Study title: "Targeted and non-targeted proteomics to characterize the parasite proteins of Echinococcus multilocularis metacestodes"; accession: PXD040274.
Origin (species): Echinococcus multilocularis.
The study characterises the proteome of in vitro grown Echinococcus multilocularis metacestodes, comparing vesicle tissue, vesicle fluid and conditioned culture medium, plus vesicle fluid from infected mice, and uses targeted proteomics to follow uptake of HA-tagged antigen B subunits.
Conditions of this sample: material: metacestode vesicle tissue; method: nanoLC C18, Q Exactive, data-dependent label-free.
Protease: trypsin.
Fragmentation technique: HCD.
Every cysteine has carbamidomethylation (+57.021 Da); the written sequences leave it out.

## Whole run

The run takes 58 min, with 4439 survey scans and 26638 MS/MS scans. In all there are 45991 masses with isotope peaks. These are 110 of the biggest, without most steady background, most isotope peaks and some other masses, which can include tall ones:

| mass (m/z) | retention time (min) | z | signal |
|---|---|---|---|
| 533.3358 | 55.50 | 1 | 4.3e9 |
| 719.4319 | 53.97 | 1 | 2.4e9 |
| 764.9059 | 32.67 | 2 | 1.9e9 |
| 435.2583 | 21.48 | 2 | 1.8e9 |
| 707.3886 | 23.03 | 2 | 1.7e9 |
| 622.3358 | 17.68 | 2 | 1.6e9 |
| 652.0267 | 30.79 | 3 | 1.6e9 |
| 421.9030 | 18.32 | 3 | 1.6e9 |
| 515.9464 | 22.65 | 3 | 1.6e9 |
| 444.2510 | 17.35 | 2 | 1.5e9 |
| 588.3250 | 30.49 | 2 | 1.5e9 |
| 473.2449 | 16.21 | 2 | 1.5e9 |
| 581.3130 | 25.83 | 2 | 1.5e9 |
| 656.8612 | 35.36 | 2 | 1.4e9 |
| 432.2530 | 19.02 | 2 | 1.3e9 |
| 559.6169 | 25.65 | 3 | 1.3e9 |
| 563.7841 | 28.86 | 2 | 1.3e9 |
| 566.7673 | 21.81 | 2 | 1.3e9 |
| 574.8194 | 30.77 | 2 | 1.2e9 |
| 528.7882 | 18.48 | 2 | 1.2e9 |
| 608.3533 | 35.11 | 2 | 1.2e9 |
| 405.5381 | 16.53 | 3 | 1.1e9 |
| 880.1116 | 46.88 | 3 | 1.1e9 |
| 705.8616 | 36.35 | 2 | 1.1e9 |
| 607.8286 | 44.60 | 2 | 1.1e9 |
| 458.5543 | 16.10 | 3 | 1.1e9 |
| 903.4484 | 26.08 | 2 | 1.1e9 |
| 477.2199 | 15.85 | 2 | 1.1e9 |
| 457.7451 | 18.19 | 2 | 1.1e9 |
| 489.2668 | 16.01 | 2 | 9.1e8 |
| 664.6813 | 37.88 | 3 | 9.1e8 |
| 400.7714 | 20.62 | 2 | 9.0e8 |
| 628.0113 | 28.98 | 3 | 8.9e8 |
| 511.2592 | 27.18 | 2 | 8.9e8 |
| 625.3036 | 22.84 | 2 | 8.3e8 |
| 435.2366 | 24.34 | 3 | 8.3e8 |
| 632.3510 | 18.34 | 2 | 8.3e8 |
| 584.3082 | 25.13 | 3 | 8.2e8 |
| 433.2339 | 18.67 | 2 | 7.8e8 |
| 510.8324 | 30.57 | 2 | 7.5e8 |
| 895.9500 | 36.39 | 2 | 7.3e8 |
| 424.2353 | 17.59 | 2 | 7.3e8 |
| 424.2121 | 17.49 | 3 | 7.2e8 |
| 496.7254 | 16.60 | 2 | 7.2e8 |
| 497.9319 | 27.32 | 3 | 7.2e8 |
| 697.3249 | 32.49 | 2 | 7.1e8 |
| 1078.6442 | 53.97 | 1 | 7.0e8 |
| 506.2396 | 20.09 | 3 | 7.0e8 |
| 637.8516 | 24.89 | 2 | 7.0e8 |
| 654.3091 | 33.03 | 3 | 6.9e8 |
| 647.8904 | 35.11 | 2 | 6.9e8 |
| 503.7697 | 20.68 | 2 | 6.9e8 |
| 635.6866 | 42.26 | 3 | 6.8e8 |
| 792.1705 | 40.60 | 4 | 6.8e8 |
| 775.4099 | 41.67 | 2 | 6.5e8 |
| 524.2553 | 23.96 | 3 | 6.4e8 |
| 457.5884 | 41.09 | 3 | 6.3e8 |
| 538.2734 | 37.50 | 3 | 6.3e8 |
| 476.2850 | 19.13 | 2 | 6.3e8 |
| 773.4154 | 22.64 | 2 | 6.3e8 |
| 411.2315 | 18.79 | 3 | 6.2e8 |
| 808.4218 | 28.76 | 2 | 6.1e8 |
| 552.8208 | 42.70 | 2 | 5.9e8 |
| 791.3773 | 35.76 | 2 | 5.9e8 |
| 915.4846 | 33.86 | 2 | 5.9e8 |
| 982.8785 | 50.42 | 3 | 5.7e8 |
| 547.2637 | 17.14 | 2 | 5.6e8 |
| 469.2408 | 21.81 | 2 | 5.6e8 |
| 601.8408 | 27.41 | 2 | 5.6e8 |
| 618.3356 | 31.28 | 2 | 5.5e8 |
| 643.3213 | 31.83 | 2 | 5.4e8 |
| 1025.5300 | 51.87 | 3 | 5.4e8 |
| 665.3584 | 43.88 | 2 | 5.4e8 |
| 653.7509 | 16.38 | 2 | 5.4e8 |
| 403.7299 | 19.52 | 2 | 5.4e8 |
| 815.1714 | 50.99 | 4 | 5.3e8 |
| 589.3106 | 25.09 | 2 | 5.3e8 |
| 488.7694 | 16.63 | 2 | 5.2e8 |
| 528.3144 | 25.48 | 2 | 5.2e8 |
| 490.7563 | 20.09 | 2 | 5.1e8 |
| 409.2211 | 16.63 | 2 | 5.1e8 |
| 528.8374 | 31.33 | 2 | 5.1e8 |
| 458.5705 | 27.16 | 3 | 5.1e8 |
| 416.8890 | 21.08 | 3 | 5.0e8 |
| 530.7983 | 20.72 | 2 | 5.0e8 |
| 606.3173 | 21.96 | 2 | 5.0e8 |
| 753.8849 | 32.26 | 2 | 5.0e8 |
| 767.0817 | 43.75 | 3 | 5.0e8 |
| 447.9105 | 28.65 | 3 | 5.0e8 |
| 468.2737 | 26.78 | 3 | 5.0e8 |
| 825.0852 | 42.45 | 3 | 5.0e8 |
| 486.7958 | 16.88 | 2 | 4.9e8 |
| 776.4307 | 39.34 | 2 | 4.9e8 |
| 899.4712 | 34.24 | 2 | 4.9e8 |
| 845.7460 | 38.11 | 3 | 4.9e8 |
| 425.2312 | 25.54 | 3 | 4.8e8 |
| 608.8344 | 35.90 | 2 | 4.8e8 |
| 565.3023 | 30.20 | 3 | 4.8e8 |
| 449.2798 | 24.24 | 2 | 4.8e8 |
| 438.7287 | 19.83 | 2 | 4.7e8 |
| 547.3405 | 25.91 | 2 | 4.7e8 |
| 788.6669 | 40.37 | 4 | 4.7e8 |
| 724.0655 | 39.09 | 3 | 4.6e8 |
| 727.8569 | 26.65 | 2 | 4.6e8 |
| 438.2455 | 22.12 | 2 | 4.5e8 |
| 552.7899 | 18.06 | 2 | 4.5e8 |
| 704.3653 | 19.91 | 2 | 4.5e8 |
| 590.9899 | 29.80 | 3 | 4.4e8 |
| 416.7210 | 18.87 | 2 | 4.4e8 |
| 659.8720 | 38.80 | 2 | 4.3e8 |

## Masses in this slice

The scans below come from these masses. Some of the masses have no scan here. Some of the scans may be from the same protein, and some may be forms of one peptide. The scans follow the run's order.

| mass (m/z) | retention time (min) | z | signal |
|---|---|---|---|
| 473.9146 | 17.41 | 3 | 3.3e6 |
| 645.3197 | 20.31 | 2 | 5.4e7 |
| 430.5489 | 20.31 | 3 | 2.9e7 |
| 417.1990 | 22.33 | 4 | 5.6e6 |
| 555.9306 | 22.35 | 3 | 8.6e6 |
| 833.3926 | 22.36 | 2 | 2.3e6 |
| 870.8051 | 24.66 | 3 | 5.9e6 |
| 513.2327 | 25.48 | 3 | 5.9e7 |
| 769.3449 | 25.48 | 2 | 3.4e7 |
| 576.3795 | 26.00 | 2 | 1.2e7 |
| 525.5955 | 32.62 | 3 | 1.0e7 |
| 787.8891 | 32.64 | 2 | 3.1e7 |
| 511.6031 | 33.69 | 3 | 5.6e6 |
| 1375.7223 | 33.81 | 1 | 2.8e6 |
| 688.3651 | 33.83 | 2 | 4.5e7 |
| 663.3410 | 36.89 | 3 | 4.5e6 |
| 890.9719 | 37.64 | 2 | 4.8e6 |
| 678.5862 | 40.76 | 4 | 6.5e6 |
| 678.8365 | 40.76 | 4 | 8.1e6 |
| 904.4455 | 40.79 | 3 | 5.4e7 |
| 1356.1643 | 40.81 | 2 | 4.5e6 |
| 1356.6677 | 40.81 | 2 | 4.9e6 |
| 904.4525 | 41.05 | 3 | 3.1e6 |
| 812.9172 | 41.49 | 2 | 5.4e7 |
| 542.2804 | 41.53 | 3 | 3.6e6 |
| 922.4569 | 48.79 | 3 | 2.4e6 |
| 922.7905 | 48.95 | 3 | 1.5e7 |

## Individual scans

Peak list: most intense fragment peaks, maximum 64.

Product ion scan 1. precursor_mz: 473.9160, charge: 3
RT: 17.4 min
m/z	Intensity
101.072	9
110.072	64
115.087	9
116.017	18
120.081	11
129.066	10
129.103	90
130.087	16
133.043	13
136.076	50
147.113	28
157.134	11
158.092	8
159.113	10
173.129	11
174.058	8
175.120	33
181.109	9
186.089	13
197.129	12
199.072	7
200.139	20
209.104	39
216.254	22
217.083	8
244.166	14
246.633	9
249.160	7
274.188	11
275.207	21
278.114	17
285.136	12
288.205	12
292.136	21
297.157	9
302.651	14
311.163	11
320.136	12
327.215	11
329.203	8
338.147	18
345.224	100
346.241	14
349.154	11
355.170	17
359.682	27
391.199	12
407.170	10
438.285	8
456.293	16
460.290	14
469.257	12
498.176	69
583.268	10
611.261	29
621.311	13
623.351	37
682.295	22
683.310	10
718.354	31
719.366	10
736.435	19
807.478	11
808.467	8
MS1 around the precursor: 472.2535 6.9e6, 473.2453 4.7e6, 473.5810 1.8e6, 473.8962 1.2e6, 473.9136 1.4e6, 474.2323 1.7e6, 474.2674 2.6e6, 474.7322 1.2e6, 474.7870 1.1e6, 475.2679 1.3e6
Fragment matches:
129.103,y1-H2O
498.176,b4
110.072,immonium H
136.076,immonium Y
209.104,b2
623.351,y5
611.261,b5
147.113,y1
682.295,b6
275.207,y2
736.435,y6
338.147,b3
130.087,y1-NH3
460.290,y4
346.241,y3
133.043,immonium C(cam)
320.136,b3-H2O
391.199,int(IYN)
349.154,int(YNA)
807.478,y7
583.268,a5
181.109,a2
Top candidate: HAECIAIYNAKK selected as M+2 (99%)

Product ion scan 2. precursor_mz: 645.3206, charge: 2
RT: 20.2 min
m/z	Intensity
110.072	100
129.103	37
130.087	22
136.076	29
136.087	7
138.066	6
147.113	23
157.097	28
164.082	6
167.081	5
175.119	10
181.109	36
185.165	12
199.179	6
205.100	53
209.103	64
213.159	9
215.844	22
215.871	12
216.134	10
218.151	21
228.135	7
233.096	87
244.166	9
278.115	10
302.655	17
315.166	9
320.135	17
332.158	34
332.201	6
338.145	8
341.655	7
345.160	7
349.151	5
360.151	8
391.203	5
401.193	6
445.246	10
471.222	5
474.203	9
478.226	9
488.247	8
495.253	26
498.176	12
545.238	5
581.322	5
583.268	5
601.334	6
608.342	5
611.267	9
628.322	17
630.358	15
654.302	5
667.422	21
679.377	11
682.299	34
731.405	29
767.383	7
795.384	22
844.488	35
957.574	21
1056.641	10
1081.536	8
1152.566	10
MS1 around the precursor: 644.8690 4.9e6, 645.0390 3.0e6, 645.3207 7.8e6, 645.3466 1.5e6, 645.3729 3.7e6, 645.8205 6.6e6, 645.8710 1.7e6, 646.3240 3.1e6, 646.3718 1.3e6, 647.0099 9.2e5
Fragment matches:
110.072,immonium H
209.103,b2
129.103,y1-H2O
181.109,a2
682.299,b6
136.076,immonium Y
495.253,y4
147.113,y1
795.384,b7
130.087,y1-NH3
218.151,y2
320.135,b3-H2O
498.176,b4
679.377,y6
278.115,int(YN)
1152.566,y10
315.166,y3-NH3
611.267,b5
478.226,y4-NH3
474.203,int(AECI)
1081.536,y9
338.145,b3
345.160,int(CIA)
341.655,b6 2+
767.383,a7
349.151,int(YNA)
608.342,y5
583.268,a5
654.302,a6
Top candidate: HAECIAIYNAK (99%)
Another precursor seems to contribute: TMVIITGNSKPK, charge 2, m/z 644.87; its peaks: b2 233.096, y2 244.166, b4 445.246, y6 630.358, y7 731.405, y8 844.488, y9 957.574, y10 1056.641

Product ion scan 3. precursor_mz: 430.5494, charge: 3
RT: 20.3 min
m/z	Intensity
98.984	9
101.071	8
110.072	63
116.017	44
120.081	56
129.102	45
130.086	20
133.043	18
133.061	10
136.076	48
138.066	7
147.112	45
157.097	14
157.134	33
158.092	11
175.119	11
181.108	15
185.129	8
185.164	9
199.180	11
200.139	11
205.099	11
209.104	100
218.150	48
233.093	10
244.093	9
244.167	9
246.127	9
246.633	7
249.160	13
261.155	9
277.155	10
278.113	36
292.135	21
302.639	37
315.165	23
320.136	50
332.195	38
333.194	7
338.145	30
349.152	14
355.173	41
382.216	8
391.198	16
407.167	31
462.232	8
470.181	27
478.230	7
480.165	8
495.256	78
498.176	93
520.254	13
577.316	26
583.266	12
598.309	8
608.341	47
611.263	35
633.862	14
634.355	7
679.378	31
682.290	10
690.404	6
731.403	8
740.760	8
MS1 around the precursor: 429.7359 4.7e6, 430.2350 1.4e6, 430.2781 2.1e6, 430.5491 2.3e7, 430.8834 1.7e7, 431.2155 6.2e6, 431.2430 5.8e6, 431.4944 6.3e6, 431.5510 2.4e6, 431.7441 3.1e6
Same neutral mass as scan 2, at another charge and at about the same time. Recurring here: scan 2's b3, b4, b5, y1, y2, y4, y5 and y6.
Fragment matches:
209.104,b2
498.176,b4
495.256,y4
110.072,immonium H
320.136,b3-H2O
218.150,y2
136.076,immonium Y
608.341,y5
129.102,y1-H2O
147.112,y1
332.195,y3
278.113,int(YN)
611.263,b5
157.134,int(IA-CO)
679.378,y6
338.145,b3
470.181,a4
315.165,y3-NH3
130.086,y1-NH3
133.043,immonium C(cam)
391.198,int(IYN)
181.108,a2
349.152,int(YNA)
249.160,int(IY-CO)
583.266,a5
200.139,y2-H2O
277.155,int(IY)
462.232,int(AIYN)
480.165,b4-H2O
185.129,int(IA)
478.230,y4-NH3
Top candidate: HAECIAIYNAK (99%)

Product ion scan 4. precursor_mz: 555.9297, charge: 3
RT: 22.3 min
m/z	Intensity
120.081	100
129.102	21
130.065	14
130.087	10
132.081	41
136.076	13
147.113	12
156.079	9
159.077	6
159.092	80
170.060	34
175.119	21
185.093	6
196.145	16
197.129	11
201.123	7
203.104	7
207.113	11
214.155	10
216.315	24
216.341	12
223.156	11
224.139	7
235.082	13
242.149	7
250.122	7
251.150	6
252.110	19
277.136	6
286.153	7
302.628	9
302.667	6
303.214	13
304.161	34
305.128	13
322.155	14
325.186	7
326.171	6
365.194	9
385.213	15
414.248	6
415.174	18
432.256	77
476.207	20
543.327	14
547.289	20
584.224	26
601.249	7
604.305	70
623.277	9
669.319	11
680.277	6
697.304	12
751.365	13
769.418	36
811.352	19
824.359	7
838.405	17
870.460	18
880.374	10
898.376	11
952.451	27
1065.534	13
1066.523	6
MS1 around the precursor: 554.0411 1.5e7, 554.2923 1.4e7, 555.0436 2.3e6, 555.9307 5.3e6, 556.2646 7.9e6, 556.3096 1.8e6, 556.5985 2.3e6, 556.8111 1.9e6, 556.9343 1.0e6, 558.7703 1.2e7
Fragment matches:
120.081,immonium F
159.092,immonium W
432.256,y3
604.305,y5
952.451,y8
584.224,b4-NH3
129.102,y1-H2O
547.289,y4
252.110,int(NH)
811.352,b6-NH3
415.174,int(YNH)
838.405,y7
322.155,a2
751.365,y6
136.076,immonium Y
1065.534,y9
303.214,y2
697.304,b5-NH3
147.113,y1
898.376,b7-NH3
223.156,int(HI-CO)
130.087,y1-NH3
365.194,int(NHI)
286.153,int(ER)
601.249,b4
251.150,int(HI)
414.248,y3-H2O
Top candidate: WYNHINSFGDERK (99%)

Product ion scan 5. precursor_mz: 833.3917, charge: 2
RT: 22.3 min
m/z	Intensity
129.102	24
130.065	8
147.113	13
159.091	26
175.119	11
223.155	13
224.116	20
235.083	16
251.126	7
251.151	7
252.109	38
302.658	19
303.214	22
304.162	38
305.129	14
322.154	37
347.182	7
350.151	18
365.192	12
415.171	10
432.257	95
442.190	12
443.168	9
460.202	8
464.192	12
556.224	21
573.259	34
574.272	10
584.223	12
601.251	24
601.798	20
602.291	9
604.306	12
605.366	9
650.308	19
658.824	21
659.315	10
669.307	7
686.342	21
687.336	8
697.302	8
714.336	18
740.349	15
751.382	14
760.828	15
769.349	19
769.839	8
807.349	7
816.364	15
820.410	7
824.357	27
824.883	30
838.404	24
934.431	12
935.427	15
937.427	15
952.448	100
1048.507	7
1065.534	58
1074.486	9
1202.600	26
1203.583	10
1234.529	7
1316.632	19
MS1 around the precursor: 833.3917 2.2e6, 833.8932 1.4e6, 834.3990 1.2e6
The same neutral mass as scan 4, at another charge and at about the same time. Shared peaks include that scan's y1, y2, y3, y5, y6, y7, y8 and y9.
Fragment matches:
952.448,y8
432.257,y3
1065.534,y9
252.109,int(NH)
322.154,a2
573.259,a4
824.883,prec-NH3 2+
1202.600,y10
159.091,immonium W
601.251,b4
838.404,y7
129.102,y1-H2O
303.214,y2
686.342,a5
658.824,y11 2+
224.116,int(NH-CO)
601.798,y10 2+
650.308,y11-NH3 2+
1316.632,y11
350.151,b2
714.336,b5
935.427,y8-NH3
740.349,y12 2+
751.382,y6
147.113,y1
223.155,int(HI-CO)
934.431,y8-H2O
365.192,int(NHI)
584.223,b4-NH3
464.192,b3
604.306,y5
415.171,int(YNH)
697.302,b5-NH3
251.151,int(HI)
1048.507,y9-NH3
1234.529,b10
Top candidate: WYNHINSFGDERK (99%)

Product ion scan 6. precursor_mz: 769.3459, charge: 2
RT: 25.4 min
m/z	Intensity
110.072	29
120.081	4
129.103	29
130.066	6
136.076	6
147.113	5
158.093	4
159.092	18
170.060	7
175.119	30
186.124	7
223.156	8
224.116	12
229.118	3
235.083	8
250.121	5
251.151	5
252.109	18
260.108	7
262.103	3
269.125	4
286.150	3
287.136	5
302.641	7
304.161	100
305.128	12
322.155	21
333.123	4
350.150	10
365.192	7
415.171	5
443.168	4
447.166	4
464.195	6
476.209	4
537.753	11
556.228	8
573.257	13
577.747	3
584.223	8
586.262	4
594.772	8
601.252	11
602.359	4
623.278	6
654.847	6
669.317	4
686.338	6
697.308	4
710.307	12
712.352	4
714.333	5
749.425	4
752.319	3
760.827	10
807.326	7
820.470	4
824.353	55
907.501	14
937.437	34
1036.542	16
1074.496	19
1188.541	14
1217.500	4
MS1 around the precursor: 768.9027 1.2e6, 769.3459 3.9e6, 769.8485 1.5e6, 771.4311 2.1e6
Relative to scan 4, this peptide measures about 128.09 Da lighter. Recurring here: scan 4's b4. Shifted by that mass: scan 4's y2 to 175.119 (y1 here), y3 to 304.161 (y2 here), y5 to 476.209 (y4 here), y6 to 623.278 (y5 here), y7 to 710.307 (y6 here).
Fragment matches:
304.161,y2
824.353,y7
937.437,y8
175.119,y1
110.072,immonium H
322.155,a2
1074.496,y9
159.092,immonium W
252.109,int(NH)
1188.541,y10
573.257,a4
710.307,y6
224.116,int(NH-CO)
537.753,y9 2+
601.252,b4
760.827,prec-NH3 2+
350.150,b2
594.772,y10 2+
584.223,b4-NH3
223.156,int(HI-CO)
807.326,y7-NH3
365.192,int(NHI)
623.278,y5
686.338,a5
136.076,immonium Y
464.195,b3
251.151,int(HI)
415.171,int(YNH)
714.333,b5
287.136,y2-NH3
158.093,y1-NH3
586.262,y10-NH3 2+
120.081,immonium F
476.209,y4
447.166,b3-NH3
1217.500,b10-NH3
697.308,b5-NH3
286.150,y2-H2O
Top candidate: WYNHINSFGDER (99%)

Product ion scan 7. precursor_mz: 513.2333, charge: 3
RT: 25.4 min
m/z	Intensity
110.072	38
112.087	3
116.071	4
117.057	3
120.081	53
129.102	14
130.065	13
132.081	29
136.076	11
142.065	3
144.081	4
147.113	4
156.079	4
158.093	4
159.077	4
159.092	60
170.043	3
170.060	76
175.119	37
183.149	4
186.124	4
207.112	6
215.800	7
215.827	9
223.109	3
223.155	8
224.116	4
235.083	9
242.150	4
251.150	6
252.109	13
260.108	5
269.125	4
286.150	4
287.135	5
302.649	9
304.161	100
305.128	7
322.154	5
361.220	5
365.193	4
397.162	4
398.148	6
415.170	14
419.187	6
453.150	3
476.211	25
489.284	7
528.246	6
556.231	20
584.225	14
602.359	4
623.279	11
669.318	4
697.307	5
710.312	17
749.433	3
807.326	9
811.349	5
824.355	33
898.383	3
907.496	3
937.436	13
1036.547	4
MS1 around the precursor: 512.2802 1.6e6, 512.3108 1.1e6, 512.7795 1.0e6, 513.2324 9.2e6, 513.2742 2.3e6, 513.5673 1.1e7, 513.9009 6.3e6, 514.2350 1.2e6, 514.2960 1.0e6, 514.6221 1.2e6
Same neutral mass as scan 6, in a different charge state and at about the same time. The peaks in common include scan 6's y1, y2, y4, y5, y6, y7 and y8.
Fragment matches:
304.161,y2
159.092,immonium W
120.081,immonium F
110.072,immonium H
175.119,y1
824.355,y7
476.211,y4
710.312,y6
584.225,b4-NH3
415.170,int(YNH)
937.436,y8
252.109,int(NH)
623.279,y5
136.076,immonium Y
807.326,y7-NH3
223.155,int(HI-CO)
419.187,y3
251.150,int(HI)
287.135,y2-NH3
322.154,a2
811.349,b6-NH3
697.307,b5-NH3
224.116,int(NH-CO)
158.093,y1-NH3
365.193,int(NHI)
286.150,y2-H2O
898.383,b7-NH3
112.087,immonium R-NH3
Top candidate: WYNHINSFGDER (99%)

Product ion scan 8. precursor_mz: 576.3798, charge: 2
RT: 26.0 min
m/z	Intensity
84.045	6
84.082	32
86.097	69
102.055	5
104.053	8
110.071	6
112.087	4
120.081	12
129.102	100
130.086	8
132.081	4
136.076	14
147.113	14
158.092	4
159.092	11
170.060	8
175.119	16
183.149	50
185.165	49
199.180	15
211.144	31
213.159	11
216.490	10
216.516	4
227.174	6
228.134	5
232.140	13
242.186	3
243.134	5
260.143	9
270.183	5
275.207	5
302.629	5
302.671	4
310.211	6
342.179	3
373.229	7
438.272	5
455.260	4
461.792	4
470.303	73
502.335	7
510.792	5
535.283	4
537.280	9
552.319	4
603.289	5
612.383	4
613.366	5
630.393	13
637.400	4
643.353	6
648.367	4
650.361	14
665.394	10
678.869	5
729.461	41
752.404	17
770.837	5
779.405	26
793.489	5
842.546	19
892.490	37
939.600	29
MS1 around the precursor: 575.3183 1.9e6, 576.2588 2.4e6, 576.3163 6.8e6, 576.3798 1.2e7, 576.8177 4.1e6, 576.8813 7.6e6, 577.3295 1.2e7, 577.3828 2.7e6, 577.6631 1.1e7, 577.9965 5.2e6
Fragment matches:
129.102,y1-H2O
470.303,y8 2+
86.097,immonium L/I
185.165,a2
729.461,y6
84.082,immonium K-NH3
939.600,y8
842.546,y7
147.113,y1
630.393,y5
213.159,b2
665.394,int(PLVQNL)
130.086,y1-NH3
502.335,y4
84.045,immonium Q-NH3
310.211,b3
613.366,y5-NH3
438.272,int(PLVQ)
275.207,y2
455.260,int(LVQN)
461.792,y8-NH3 2+
342.179,int(VQN)
Top candidate: LVPLVQNLKK (99%)
Another precursor seems to contribute: MKLELAQYR, charge 2, m/z 576.32; its peaks: y1 175.119, b2 260.143, b3 373.229, y4 537.280, y5 650.361, y6 779.405, y7 892.490

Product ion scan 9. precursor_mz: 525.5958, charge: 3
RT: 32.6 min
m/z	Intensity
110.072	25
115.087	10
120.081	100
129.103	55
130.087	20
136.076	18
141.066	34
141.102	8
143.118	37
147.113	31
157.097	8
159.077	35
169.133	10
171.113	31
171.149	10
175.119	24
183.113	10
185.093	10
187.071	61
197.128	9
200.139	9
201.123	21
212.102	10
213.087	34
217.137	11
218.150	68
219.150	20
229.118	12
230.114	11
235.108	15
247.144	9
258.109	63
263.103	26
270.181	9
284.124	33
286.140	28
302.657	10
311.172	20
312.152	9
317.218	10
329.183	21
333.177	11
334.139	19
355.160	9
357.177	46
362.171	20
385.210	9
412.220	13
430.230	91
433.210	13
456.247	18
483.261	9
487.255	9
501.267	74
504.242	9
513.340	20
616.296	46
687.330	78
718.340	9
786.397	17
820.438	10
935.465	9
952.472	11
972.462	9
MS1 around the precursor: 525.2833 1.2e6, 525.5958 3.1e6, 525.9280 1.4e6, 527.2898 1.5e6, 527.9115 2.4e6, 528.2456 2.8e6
Fragment matches:
120.081,immonium F
430.230,y4
687.330,y7
501.267,y5
218.150,y2
258.109,b3
187.071,b2
129.103,y1-H2O
616.296,y6
357.177,b4
143.118,int(AV-CO)
159.077,a2
213.087,int(PD)
284.124,int(DAP)
147.113,y1
171.113,int(AV)
286.140,int(DAV)
263.103,int(FD)
201.123,y2-NH3
329.183,a4
219.150,int(VF-CO)
362.171,int(VFD)
130.087,y1-NH3
334.139,int(FDA)
456.247,b5
786.397,y8
235.108,int(FD-CO)
412.220,y4-H2O
433.210,int(VFDA)
333.177,y3
230.114,a3
185.093,int(PD-CO)
270.181,int(AVV)
200.139,y2-H2O
718.340,b7
355.160,int(ADAP)
972.462,y10
483.261,y5-H2O
247.144,int(VF)
385.210,int(DAVV)
Top candidate: ADAVVFDAVADAPDAK (99%)
Another precursor seems to contribute: LDFCPVGLK, charge 2, m/z 524.78; its peaks: b2 229.118, y3 317.218, y5 513.340, y7 820.438, y8 935.465

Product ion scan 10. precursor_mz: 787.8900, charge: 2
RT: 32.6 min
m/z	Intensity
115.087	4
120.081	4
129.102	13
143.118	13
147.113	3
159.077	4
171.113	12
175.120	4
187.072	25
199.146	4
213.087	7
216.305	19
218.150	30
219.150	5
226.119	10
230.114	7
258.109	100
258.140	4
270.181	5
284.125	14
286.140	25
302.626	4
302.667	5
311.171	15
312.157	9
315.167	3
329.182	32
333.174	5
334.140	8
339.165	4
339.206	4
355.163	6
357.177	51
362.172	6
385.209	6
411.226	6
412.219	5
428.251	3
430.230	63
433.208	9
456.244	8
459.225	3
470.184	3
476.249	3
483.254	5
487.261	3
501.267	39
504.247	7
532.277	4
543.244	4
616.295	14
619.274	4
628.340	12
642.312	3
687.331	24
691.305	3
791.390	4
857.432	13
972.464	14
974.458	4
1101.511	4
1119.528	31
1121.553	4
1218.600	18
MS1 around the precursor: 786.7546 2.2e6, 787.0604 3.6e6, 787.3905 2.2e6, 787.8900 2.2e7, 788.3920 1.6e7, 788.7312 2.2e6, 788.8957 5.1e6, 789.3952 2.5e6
Same neutral mass as scan 9, at another charge and at about the same time. Shared peaks include that scan's y1, y2, y3, y4, y5, y6, y7 and y10.
Fragment matches:
258.109,b3
430.230,y4
357.177,b4
501.267,y5
329.182,a4
1119.528,y11
218.150,y2
187.072,b2
286.140,int(DAV)
687.331,y7
1218.600,y12
972.464,y10
284.125,int(DAP)
616.295,y6
129.102,y1-H2O
857.432,y9
143.118,int(AV-CO)
171.113,int(AV)
433.208,int(VFDA)
334.140,int(FDA)
456.244,b5
213.087,int(PD)
230.114,a3
385.209,int(DAVV)
355.163,int(ADAP)
362.172,int(VFD)
333.174,y3
412.219,y4-H2O
270.181,int(AVV)
483.254,y5-H2O
120.081,immonium F
159.077,a2
339.165,b4-H2O
199.146,int(VV)
147.113,y1
315.167,y3-H2O
428.251,a5
Top candidate: ADAVVFDAVADAPDAK (99%)

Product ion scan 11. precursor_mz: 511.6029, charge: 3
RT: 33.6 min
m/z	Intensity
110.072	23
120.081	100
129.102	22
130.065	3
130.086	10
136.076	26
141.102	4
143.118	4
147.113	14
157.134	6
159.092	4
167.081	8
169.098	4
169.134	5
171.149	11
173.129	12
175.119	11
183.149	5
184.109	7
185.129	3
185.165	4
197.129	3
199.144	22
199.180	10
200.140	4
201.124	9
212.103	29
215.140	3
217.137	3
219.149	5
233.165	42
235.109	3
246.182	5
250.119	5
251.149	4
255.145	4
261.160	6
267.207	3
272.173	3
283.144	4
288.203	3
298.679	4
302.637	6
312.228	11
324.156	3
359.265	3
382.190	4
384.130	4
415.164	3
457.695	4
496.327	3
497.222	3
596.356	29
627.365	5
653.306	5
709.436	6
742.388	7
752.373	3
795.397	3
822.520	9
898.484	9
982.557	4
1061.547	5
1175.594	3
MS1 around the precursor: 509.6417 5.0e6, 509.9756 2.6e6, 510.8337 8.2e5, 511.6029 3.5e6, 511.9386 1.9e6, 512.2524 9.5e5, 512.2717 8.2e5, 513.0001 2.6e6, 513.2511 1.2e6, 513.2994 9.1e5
Fragment matches:
120.081,immonium F
233.165,a2
212.103,int(PN)
136.076,immonium Y
110.072,immonium H
129.102,y1-H2O
147.113,y1
130.086,y1-NH3
898.484,y8
742.388,y6
184.109,int(PN-CO)
261.160,b2
627.365,y5
246.182,y2
1061.547,y9
251.149,int(HL)
382.190,int(MHL)
359.265,y3
497.222,int(DMHL)
496.327,y4
1175.594,y10
Top candidate: FLPNYGVDMHLVK (99%)

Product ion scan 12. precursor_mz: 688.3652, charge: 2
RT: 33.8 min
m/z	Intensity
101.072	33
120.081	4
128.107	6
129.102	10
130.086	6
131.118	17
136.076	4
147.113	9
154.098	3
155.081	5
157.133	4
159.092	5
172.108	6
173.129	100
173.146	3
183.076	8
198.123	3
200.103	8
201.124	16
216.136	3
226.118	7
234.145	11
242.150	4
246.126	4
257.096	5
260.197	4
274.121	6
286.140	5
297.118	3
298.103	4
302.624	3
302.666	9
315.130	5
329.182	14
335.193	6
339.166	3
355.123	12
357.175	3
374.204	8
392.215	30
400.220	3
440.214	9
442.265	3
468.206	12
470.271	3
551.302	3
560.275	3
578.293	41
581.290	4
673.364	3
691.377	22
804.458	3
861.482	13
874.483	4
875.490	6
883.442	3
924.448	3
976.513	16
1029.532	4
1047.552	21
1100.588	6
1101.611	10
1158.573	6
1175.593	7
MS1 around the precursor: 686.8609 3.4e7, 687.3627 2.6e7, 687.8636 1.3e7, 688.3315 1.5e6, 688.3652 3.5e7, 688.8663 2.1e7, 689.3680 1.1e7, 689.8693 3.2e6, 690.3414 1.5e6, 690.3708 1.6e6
Fragment matches:
173.129,a2
578.293,y5
101.072,immonium Q
392.215,y4
691.377,y6
1047.552,y10
976.513,y9
201.124,b2
329.182,b3
861.482,y8
234.145,y2
129.102,y1-H2O
147.113,y1
374.204,y4-H2O
200.103,int(QA)
1158.573,y11-NH3
130.086,y1-NH3
172.108,int(QA-CO)
335.193,y3
286.140,int(DGL)
159.092,immonium W
315.130,int(QAD)
242.150,int(IQ)
1029.532,y10-H2O
216.136,y2-H2O
673.364,y6-H2O
400.220,b4
357.175,int(ADGL)
804.458,y7
Top candidate: SIQADGLLWGTSK (99%)

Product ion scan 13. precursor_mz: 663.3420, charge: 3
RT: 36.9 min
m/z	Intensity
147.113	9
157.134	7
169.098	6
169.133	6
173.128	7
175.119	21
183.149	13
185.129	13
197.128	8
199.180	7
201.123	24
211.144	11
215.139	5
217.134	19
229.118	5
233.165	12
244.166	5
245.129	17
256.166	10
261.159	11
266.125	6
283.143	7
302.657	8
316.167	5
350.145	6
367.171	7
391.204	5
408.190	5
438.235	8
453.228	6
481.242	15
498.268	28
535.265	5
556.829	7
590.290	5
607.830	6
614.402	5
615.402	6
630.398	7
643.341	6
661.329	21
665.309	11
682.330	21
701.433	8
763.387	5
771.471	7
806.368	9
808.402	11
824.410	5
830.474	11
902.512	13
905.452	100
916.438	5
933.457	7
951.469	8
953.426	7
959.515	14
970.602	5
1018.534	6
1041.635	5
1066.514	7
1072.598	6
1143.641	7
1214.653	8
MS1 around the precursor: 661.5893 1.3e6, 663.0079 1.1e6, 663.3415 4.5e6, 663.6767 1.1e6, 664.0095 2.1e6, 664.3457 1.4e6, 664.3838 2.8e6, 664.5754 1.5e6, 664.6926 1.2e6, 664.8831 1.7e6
Fragment matches:
905.452,y7
498.268,y4
175.119,y1
682.330,b6
661.329,y5
217.134,int(PF-CO)
245.129,int(PF)
481.242,y4-NH3
183.149,int(IP-CO)
211.144,int(IP)
808.402,y6
665.309,b6-NH3
197.128,int(TI-H2O)
951.469,b9-H2O
367.171,b3
266.125,b2
350.145,b3-NH3
453.228,y7 2+
1018.534,y8
169.098,int(PA)
316.167,int(PAF)
535.265,b5
391.204,b7 2+
215.139,int(TI)
408.190,int(PFY)
763.387,b7-H2O
Top candidate: QHTPAFVSTIPFYPPER selected as M+1 (99%)

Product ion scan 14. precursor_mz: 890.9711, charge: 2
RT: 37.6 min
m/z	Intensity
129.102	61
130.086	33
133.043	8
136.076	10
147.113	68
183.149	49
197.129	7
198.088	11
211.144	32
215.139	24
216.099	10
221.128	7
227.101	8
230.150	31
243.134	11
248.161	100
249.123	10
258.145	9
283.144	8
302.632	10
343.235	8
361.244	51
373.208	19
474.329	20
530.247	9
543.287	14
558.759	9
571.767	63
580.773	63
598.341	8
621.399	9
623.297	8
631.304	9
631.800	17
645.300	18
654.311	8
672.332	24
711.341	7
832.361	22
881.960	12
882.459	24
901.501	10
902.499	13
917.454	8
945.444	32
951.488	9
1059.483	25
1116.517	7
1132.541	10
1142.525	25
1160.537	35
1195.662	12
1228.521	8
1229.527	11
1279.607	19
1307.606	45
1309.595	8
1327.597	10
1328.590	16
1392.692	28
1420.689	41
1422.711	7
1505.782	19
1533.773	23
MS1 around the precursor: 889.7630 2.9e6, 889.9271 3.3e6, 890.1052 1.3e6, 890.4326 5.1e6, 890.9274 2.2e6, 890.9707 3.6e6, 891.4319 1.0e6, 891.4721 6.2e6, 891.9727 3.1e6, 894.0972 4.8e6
Fragment matches:
248.161,y2
147.113,y1
571.767,b10-H2O 2+
580.773,b10 2+
129.102,y1-H2O
361.244,y3
1307.606,b11
1420.689,b12
1160.537,b10
130.086,y1-NH3
945.444,b8
230.150,y2-H2O
1392.692,a12
1059.483,b9
1142.525,b10-H2O
882.459,prec-NH3 2+
215.139,int(LT)
672.332,b6
1533.773,b13
832.361,b7
474.329,y4
1505.782,a13
1279.607,a11
645.300,b11-H2O 2+
543.287,b5
881.960,prec-H2O 2+
198.088,int(NT-H2O)
243.134,int(LE)
216.099,int(NT)
1132.541,a10
249.123,int(TF)
530.247,b9 2+
621.399,y5
917.454,a8
133.043,immonium C(cam)
654.311,b11 2+
343.235,y3-H2O
197.129,int(LT-H2O)
221.128,int(TF-CO)
Top candidate: RSEGLECLNTFLLTK (99%)

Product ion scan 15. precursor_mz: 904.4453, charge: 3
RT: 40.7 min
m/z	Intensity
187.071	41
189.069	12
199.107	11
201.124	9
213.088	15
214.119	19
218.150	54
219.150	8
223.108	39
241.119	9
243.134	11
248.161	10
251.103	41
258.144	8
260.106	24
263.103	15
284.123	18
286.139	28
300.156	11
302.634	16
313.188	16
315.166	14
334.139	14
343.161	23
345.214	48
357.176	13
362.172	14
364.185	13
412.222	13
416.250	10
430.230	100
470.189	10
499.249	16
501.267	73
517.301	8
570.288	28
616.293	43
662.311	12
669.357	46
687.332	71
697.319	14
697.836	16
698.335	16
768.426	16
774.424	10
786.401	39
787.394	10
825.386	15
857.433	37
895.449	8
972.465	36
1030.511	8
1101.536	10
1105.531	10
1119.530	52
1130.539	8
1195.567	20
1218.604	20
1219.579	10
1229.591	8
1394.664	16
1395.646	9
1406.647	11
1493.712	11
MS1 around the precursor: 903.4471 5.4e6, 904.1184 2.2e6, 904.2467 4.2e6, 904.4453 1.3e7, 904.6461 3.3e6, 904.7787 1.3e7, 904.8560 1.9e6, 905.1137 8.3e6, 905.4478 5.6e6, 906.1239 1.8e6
Against scan 9, this peptide measures about 1136.55 Da heavier. The peaks in common include that scan's y2, y4, y5, y6, y7, y8 and y10. Moved by the same mass: that scan's b3 to 1394.664 (b13 here), b4 to 1493.712 (b14 here).
Fragment matches:
430.230,y4
501.267,y5
687.332,y7
218.150,y2
1119.530,y11
616.293,y6
251.103,b2
187.071,int(EG)
223.108,a2
786.401,y8
857.433,y9
972.465,y10
570.288,int(PSKADA)
286.139,int(DAV)
1218.604,y12
284.123,int(DAP)
698.335,b13 2+ 13C
313.188,int(PSK)
1394.664,b13
499.249,int(PSKAD)
697.836,b13 2+
263.103,int(FD)
825.386,b7
213.088,int(PD)
315.166,y3-H2O
697.319,b6
334.139,int(EGF)
362.172,int(VFD)
364.185,b3
412.222,y4-H2O
357.176,int(ADAV)
662.311,b12 2+
243.134,int(IE)
1493.712,b14
300.156,int(IEG)
1101.536,y11-H2O
201.124,y2-NH3
895.449,y18 2+
Top candidate: SYIEGFQPSKADAVVFDAVADAPDAK (99%)

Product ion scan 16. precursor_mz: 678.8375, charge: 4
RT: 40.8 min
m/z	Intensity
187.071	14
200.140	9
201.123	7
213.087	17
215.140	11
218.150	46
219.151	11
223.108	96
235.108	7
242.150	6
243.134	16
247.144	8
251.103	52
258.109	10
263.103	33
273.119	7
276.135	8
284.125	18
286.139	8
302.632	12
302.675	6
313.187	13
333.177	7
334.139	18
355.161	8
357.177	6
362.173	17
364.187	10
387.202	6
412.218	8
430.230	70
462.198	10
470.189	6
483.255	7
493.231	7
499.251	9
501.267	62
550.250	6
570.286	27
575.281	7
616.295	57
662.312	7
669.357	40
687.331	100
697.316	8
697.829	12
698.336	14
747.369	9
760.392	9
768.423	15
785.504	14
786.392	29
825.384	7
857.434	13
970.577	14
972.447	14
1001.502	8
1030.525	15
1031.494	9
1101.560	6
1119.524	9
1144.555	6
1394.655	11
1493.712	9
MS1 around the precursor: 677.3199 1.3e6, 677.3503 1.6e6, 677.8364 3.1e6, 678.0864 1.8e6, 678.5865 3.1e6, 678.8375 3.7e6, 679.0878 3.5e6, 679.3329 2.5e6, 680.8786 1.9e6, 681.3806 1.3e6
Fragment matches:
687.331,y7
223.108,a2
430.230,y4
501.267,y5
616.295,y6
251.103,b2
218.150,y2
263.103,int(FD)
786.392,y8
570.286,int(PSKADA)
284.125,int(DAP)
334.139,int(EGF)
213.087,int(PD)
362.173,int(VFD)
243.134,int(IE)
698.336,b13 2+ 13C
187.071,int(EG)
313.187,int(PSK)
857.434,y9
697.829,b13 2+
1394.655,b13
219.151,int(VF-CO)
215.140,int(IE-CO)
258.109,int(ADA)
462.198,int(EGFQ)
364.187,b3
747.369,b14 2+
200.140,y2-H2O
1119.524,y11
1493.712,b14
499.251,int(PSKAD)
286.139,int(DAV)
276.135,int(FQ)
412.218,y4-H2O
355.161,int(ADAP)
697.316,b6
247.144,int(VF)
662.312,b12 2+
235.108,int(FD-CO)
825.384,b7
493.231,b4
201.123,y2-NH3
483.255,y5-H2O
333.177,y3
242.150,int(AVA)
550.250,b5
357.177,int(ADAV)
Top candidate: SYIEGFQPSKADAVVFDAVADAPDAK selected as M+1 (99%)

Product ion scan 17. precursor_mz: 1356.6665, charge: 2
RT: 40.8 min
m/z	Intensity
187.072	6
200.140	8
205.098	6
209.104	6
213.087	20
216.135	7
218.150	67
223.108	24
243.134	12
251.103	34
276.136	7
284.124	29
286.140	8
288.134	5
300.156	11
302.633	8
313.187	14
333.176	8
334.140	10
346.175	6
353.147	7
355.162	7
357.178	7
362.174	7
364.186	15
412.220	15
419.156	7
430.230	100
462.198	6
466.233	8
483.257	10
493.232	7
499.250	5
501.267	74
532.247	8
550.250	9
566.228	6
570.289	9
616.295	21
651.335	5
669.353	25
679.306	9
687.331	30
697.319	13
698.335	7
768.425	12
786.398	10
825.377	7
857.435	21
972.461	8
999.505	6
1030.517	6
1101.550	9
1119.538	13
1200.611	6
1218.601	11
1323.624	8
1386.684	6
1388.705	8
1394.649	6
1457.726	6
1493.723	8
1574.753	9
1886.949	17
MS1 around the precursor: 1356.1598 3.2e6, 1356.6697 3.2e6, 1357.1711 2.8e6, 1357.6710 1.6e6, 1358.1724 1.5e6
Fragment matches:
430.230,y4
501.267,y5
218.150,y2
251.103,b2
687.331,y7
284.124,int(DAP)
223.108,a2
857.435,y9
616.295,y6
213.087,int(PD)
1886.949,y19
364.186,b3
412.220,y4-H2O
313.187,int(PSK)
1119.538,y11
697.319,b6
243.134,int(IE)
300.156,int(IEG)
1218.601,y12
334.140,int(EGF)
483.257,y5-H2O
786.398,y8
550.250,b5
679.306,b6-H2O
570.289,int(PSKADA)
972.461,y10
1388.705,y14
333.176,y3
200.140,y2-H2O
1323.624,b12
1493.723,b14
286.140,int(DAV)
355.162,int(ADAP)
493.232,b4
276.136,int(FQ)
216.135,int(SK)
362.174,int(VFD)
825.377,b7
357.178,int(ADAV)
187.072,int(EG)
462.198,int(EGFQ)
346.175,b3-H2O
205.098,int(GF)
1394.649,b13
499.250,int(PSKAD)
Top candidate: SYIEGFQPSKADAVVFDAVADAPDAK selected as M+1 (99%)

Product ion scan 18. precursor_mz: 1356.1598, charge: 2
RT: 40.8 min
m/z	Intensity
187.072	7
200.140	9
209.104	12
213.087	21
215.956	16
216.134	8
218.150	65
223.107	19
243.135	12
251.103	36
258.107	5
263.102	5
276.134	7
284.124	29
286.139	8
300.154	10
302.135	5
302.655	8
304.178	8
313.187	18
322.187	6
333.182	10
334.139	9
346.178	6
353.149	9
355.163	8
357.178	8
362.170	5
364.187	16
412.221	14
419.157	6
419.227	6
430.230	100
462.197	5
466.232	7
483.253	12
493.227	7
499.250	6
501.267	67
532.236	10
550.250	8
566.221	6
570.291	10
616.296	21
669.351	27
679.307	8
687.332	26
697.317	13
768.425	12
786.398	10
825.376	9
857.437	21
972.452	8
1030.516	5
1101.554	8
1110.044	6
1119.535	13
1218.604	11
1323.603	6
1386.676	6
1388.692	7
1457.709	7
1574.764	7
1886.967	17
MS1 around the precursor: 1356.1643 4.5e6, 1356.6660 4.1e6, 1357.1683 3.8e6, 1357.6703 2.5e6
The same neutral mass as scan 15, in a different charge state and at about the same time. Shared peaks include scan 15's y5, y6, y7, y8, y9, y10, y11 and y12.
Fragment matches:
430.230,y4
501.267,y5
218.150,y2
251.103,b2
284.124,int(DAP)
687.332,y7
213.087,int(PD)
616.296,y6
857.437,y9
223.107,a2
313.187,int(PSK)
1886.967,y19
364.187,b3
412.221,y4-H2O
697.317,b6
1119.535,y11
483.253,y5-H2O
243.135,int(IE)
1218.604,y12
333.182,y3
570.291,int(PSKADA)
300.154,int(IEG)
532.236,b5-H2O
786.398,y8
334.139,int(EGF)
200.140,y2-H2O
825.376,b7
355.163,int(ADAP)
1101.554,y22-NH3 2+
550.250,b5
286.139,int(DAV)
972.452,y10
216.134,int(SK)
357.178,int(ADAV)
679.307,b6-H2O
1388.692,y14
493.227,b4
276.134,int(FQ)
187.072,int(EG)
1574.764,y16
1323.603,b12
1110.044,y22 2+
346.178,b3-H2O
499.250,int(PSKAD)
258.107,int(ADA)
263.102,int(FD)
462.197,int(EGFQ)
362.170,int(VFD)
Top candidate: SYIEGFQPSKADAVVFDAVADAPDAK (99%)

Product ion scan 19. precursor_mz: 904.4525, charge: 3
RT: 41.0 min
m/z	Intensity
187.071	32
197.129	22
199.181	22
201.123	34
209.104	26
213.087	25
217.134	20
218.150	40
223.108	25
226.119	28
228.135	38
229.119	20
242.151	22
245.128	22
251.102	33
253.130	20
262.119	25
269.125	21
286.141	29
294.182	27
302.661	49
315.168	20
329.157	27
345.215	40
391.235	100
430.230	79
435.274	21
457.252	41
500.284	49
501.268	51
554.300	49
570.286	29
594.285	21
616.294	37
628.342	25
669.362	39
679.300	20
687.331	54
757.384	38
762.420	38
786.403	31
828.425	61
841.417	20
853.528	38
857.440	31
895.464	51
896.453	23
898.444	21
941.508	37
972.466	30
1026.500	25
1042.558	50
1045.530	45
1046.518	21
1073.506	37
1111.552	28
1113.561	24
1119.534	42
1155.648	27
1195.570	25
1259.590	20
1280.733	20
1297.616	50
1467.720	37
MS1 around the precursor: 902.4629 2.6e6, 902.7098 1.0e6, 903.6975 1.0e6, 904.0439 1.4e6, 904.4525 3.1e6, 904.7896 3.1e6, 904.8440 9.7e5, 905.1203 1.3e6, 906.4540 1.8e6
The same precursor as scan 15 and at about the same time. The peaks in common include scan 15's y5, y6, y7, y8, y9, y10, y11 and y18 2+.
Fragment matches:
430.230,y4
687.331,y7
895.464,y18 2+
501.268,y5
1119.534,y11
218.150,y2
616.294,y6
201.123,y2-NH3
251.102,b2
786.403,y8
857.440,y9
972.466,y10
286.141,int(DAV)
570.286,int(PSKADA)
223.108,a2
242.151,int(AVA)
898.444,prec-H2O 3+
315.168,y3-H2O
Top candidate: SYIEGFQPSKADAVVFDAVADAPDAK (90%)

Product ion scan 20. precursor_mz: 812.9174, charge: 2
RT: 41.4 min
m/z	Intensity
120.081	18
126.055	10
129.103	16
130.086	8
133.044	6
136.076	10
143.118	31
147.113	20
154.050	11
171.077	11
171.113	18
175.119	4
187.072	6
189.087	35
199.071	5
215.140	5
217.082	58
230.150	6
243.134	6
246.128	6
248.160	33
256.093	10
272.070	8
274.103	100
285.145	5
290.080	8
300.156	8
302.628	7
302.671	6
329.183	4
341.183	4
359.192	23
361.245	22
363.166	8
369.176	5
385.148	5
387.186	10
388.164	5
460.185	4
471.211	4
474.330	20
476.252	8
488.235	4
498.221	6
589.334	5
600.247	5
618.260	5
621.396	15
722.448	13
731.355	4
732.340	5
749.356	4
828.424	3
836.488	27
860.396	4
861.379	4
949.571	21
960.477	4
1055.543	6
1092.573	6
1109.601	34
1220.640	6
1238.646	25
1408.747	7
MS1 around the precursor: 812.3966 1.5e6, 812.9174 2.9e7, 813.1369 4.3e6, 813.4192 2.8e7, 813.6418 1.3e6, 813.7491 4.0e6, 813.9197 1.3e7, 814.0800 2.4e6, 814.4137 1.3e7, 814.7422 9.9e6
Against scan 14, this peptide measures about 156.11 Da lighter. The peaks in common include scan 14's y1, y2, y3, y4 and y5. Shifted by that mass: scan 14's b5 to 387.186 (b4 here).
Fragment matches:
274.103,b3
217.082,b2
189.087,a2
1109.601,y9
248.160,y2
143.118,int(GL-CO)
836.488,y7
1238.646,y10
359.192,a4
361.245,y3
949.571,y8
147.113,y1
474.330,y4
120.081,immonium F
171.113,int(GL)
129.103,y1-H2O
621.396,y5
722.448,y6
256.093,b3-H2O
387.186,b4
290.080,int(EC)
476.252,int(LNTF)
130.086,y1-NH3
300.156,int(EGL)
363.166,int(NTF)
272.070,int(EC-H2O)
1408.747,y12
133.044,immonium C(cam)
243.134,int(LE)
1092.573,y9-NH3
187.072,int(EG)
1220.640,y10-H2O
230.150,y2-H2O
498.221,b5-H2O
215.140,int(LT)
199.071,b2-H2O
388.164,int(CLN)
369.176,b4-H2O
460.185,int(GLEC)
329.183,int(LNT)
Top candidate: SEGLECLNTFLLTK (99%)

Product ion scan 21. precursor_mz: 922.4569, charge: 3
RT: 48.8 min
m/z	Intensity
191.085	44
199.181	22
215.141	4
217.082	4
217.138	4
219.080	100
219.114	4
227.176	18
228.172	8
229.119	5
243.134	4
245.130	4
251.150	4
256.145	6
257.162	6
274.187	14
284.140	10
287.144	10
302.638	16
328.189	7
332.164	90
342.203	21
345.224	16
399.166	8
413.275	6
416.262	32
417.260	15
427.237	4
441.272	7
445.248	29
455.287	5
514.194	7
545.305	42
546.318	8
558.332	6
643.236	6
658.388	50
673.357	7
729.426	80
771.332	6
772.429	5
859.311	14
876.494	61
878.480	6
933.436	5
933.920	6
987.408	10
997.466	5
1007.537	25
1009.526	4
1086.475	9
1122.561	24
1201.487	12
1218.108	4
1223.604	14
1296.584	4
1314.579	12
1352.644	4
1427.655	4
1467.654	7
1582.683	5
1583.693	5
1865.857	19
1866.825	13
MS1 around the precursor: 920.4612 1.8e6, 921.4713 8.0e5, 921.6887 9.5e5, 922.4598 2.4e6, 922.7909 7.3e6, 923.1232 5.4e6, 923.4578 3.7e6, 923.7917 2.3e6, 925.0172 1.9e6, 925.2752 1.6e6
Fragment matches:
219.080,b2
332.164,b3
729.426,y7
876.494,y8
658.388,y6
191.085,a2
545.305,y5
416.262,y4
445.248,b4
1007.537,y9
1122.561,y10
199.181,int(II-CO)
342.203,int(ILD)
227.176,int(II)
345.224,y3
1223.604,y11
274.187,y2
284.140,int(PW)
228.172,int(VK)
399.166,int(PWD)
328.189,int(LDV)
514.194,int(PWDD)
441.272,int(ILDV)
673.357,b6
558.332,b5
257.162,y2-NH3
256.145,int(PW-CO)
643.236,int(PWDDE)
455.287,int(IILD)
229.119,int(LD)
997.466,y17 2+
772.429,b7
1352.644,y12
243.134,int(LE)
427.237,b4-H2O
217.082,int(TD)
215.141,int(LE-CO)
217.138,int(MI-CO)
219.114,int(FA)
245.130,int(MI)
Top candidate: SMIILDVKPWDDETDMFALEAAVR (99%)

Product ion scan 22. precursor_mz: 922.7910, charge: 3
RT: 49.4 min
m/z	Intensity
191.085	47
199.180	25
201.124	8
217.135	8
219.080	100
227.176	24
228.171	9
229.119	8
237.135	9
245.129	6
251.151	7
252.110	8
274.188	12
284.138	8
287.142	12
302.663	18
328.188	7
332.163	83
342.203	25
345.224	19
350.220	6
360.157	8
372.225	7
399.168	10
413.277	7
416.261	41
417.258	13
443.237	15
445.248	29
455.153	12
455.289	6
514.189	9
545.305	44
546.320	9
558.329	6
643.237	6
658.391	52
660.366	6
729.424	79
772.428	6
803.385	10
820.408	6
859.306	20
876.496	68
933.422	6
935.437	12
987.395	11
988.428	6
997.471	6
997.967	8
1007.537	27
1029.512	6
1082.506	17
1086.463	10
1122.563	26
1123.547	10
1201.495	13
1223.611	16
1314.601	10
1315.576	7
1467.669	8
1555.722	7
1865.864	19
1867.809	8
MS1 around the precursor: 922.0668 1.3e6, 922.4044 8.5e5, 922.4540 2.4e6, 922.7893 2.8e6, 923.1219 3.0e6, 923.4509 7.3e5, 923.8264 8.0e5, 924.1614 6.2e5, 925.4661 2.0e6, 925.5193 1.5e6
Fragment matches:
219.080,b2
332.163,b3
729.424,y7
876.496,y8
658.391,y6
191.085,a2
545.305,y5
416.261,y4
445.248,b4
1007.537,y9
1122.563,y10
199.180,int(II-CO)
342.203,int(ILD)
227.176,int(II)
345.224,y3
1223.611,y11
274.188,y2
399.168,int(PWD)
228.171,int(VK)
997.967,y17 2+ 13C
1467.669,y13
229.119,int(LD)
284.138,int(PW)
201.124,int(LD-CO)
328.188,int(LDV)
455.289,int(IILD)
643.237,int(PWDDE)
772.428,b7
558.329,b5
933.422,y16 2+
997.471,y17 2+
Top candidate: SMIILDVKPWDDETDMFALEAAVR selected as M+1 (99%)

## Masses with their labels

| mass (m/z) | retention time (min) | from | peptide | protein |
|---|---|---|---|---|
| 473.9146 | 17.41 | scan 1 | HAECIAIYNAKK selected as M+2 | Elongation factor 1 beta (A0A068YBB9) |
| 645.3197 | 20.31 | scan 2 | HAECIAIYNAK | Elongation factor 1 beta (A0A068YBB9) |
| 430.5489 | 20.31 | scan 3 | HAECIAIYNAK | Elongation factor 1 beta (A0A068YBB9) |
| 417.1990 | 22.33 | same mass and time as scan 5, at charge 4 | WYNHINSFGDERK | Elongation factor 1 beta (A0A068YBB9) |
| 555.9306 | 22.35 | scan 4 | WYNHINSFGDERK | Elongation factor 1 beta (A0A068YBB9) |
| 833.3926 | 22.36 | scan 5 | WYNHINSFGDERK | Elongation factor 1 beta (A0A068YBB9) |
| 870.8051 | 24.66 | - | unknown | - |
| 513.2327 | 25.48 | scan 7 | WYNHINSFGDER | Elongation factor 1 beta (A0A068YBB9) |
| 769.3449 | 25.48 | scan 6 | WYNHINSFGDER | Elongation factor 1 beta (A0A068YBB9) |
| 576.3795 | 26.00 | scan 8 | LVPLVQNLKK | Elongation factor 1 beta (A0A068YBB9) |
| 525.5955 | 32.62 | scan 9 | ADAVVFDAVADAPDAK | Elongation factor 1 beta (A0A068YBB9) |
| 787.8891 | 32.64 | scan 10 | ADAVVFDAVADAPDAK | Elongation factor 1 beta (A0A068YBB9) |
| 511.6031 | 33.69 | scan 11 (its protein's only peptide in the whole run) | FLPNYGVDMHLVK | FERM central domain (A0A068YEV5) (rests on one peptide) |
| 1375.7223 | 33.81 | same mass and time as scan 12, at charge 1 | SIQADGLLWGTSK | Elongation factor 1 beta (A0A068YBB9) |
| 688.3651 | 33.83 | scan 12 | SIQADGLLWGTSK | Elongation factor 1 beta (A0A068YBB9) |
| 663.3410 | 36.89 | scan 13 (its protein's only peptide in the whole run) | QHTPAFVSTIPFYPPER selected as M+1 | FERM central domain (A0A068YEV5) (rests on one peptide) |
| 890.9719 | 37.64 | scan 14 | RSEGLECLNTFLLTK | Elongation factor 1 beta (A0A068YBB9) |
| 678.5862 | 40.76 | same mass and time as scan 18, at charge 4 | SYIEGFQPSKADAVVFDAVADAPDAK | Elongation factor 1 beta (A0A068YBB9) |
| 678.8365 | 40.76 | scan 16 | SYIEGFQPSKADAVVFDAVADAPDAK selected as M+1 | Elongation factor 1 beta (A0A068YBB9) |
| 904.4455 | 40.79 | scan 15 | SYIEGFQPSKADAVVFDAVADAPDAK | Elongation factor 1 beta (A0A068YBB9) |
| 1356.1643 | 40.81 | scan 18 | SYIEGFQPSKADAVVFDAVADAPDAK | Elongation factor 1 beta (A0A068YBB9) |
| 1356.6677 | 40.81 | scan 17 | SYIEGFQPSKADAVVFDAVADAPDAK selected as M+1 | Elongation factor 1 beta (A0A068YBB9) |
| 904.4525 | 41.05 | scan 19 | SYIEGFQPSKADAVVFDAVADAPDAK | Elongation factor 1 beta (A0A068YBB9) |
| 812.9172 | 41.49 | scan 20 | SEGLECLNTFLLTK | Elongation factor 1 beta (A0A068YBB9) |
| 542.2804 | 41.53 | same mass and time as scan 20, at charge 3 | SEGLECLNTFLLTK | Elongation factor 1 beta (A0A068YBB9) |
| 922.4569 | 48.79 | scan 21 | SMIILDVKPWDDETDMFALEAAVR | Elongation factor 1 beta (A0A068YBB9) |
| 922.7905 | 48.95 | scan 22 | SMIILDVKPWDDETDMFALEAAVR selected as M+1 | Elongation factor 1 beta (A0A068YBB9) |

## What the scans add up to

- Scans 1, 2, 3, 4, 5, 6, 7, 8, 9, 10, 12, 14, 15, 16, 17, 18, 19, 20, 21 and 22: 11 peptides of Elongation factor 1 beta (EmuJ_000954000, A0A068YBB9). These scans cover residues 8-48, 55-67, 113-124 and 135-181 of its 220 residues.
- Scans 11 and 13: 2 peptides of FERM central domain (EmuJ_001079700, A0A068YEV5). These scans cover residues 78-94 and 130-142 of its 208 residues.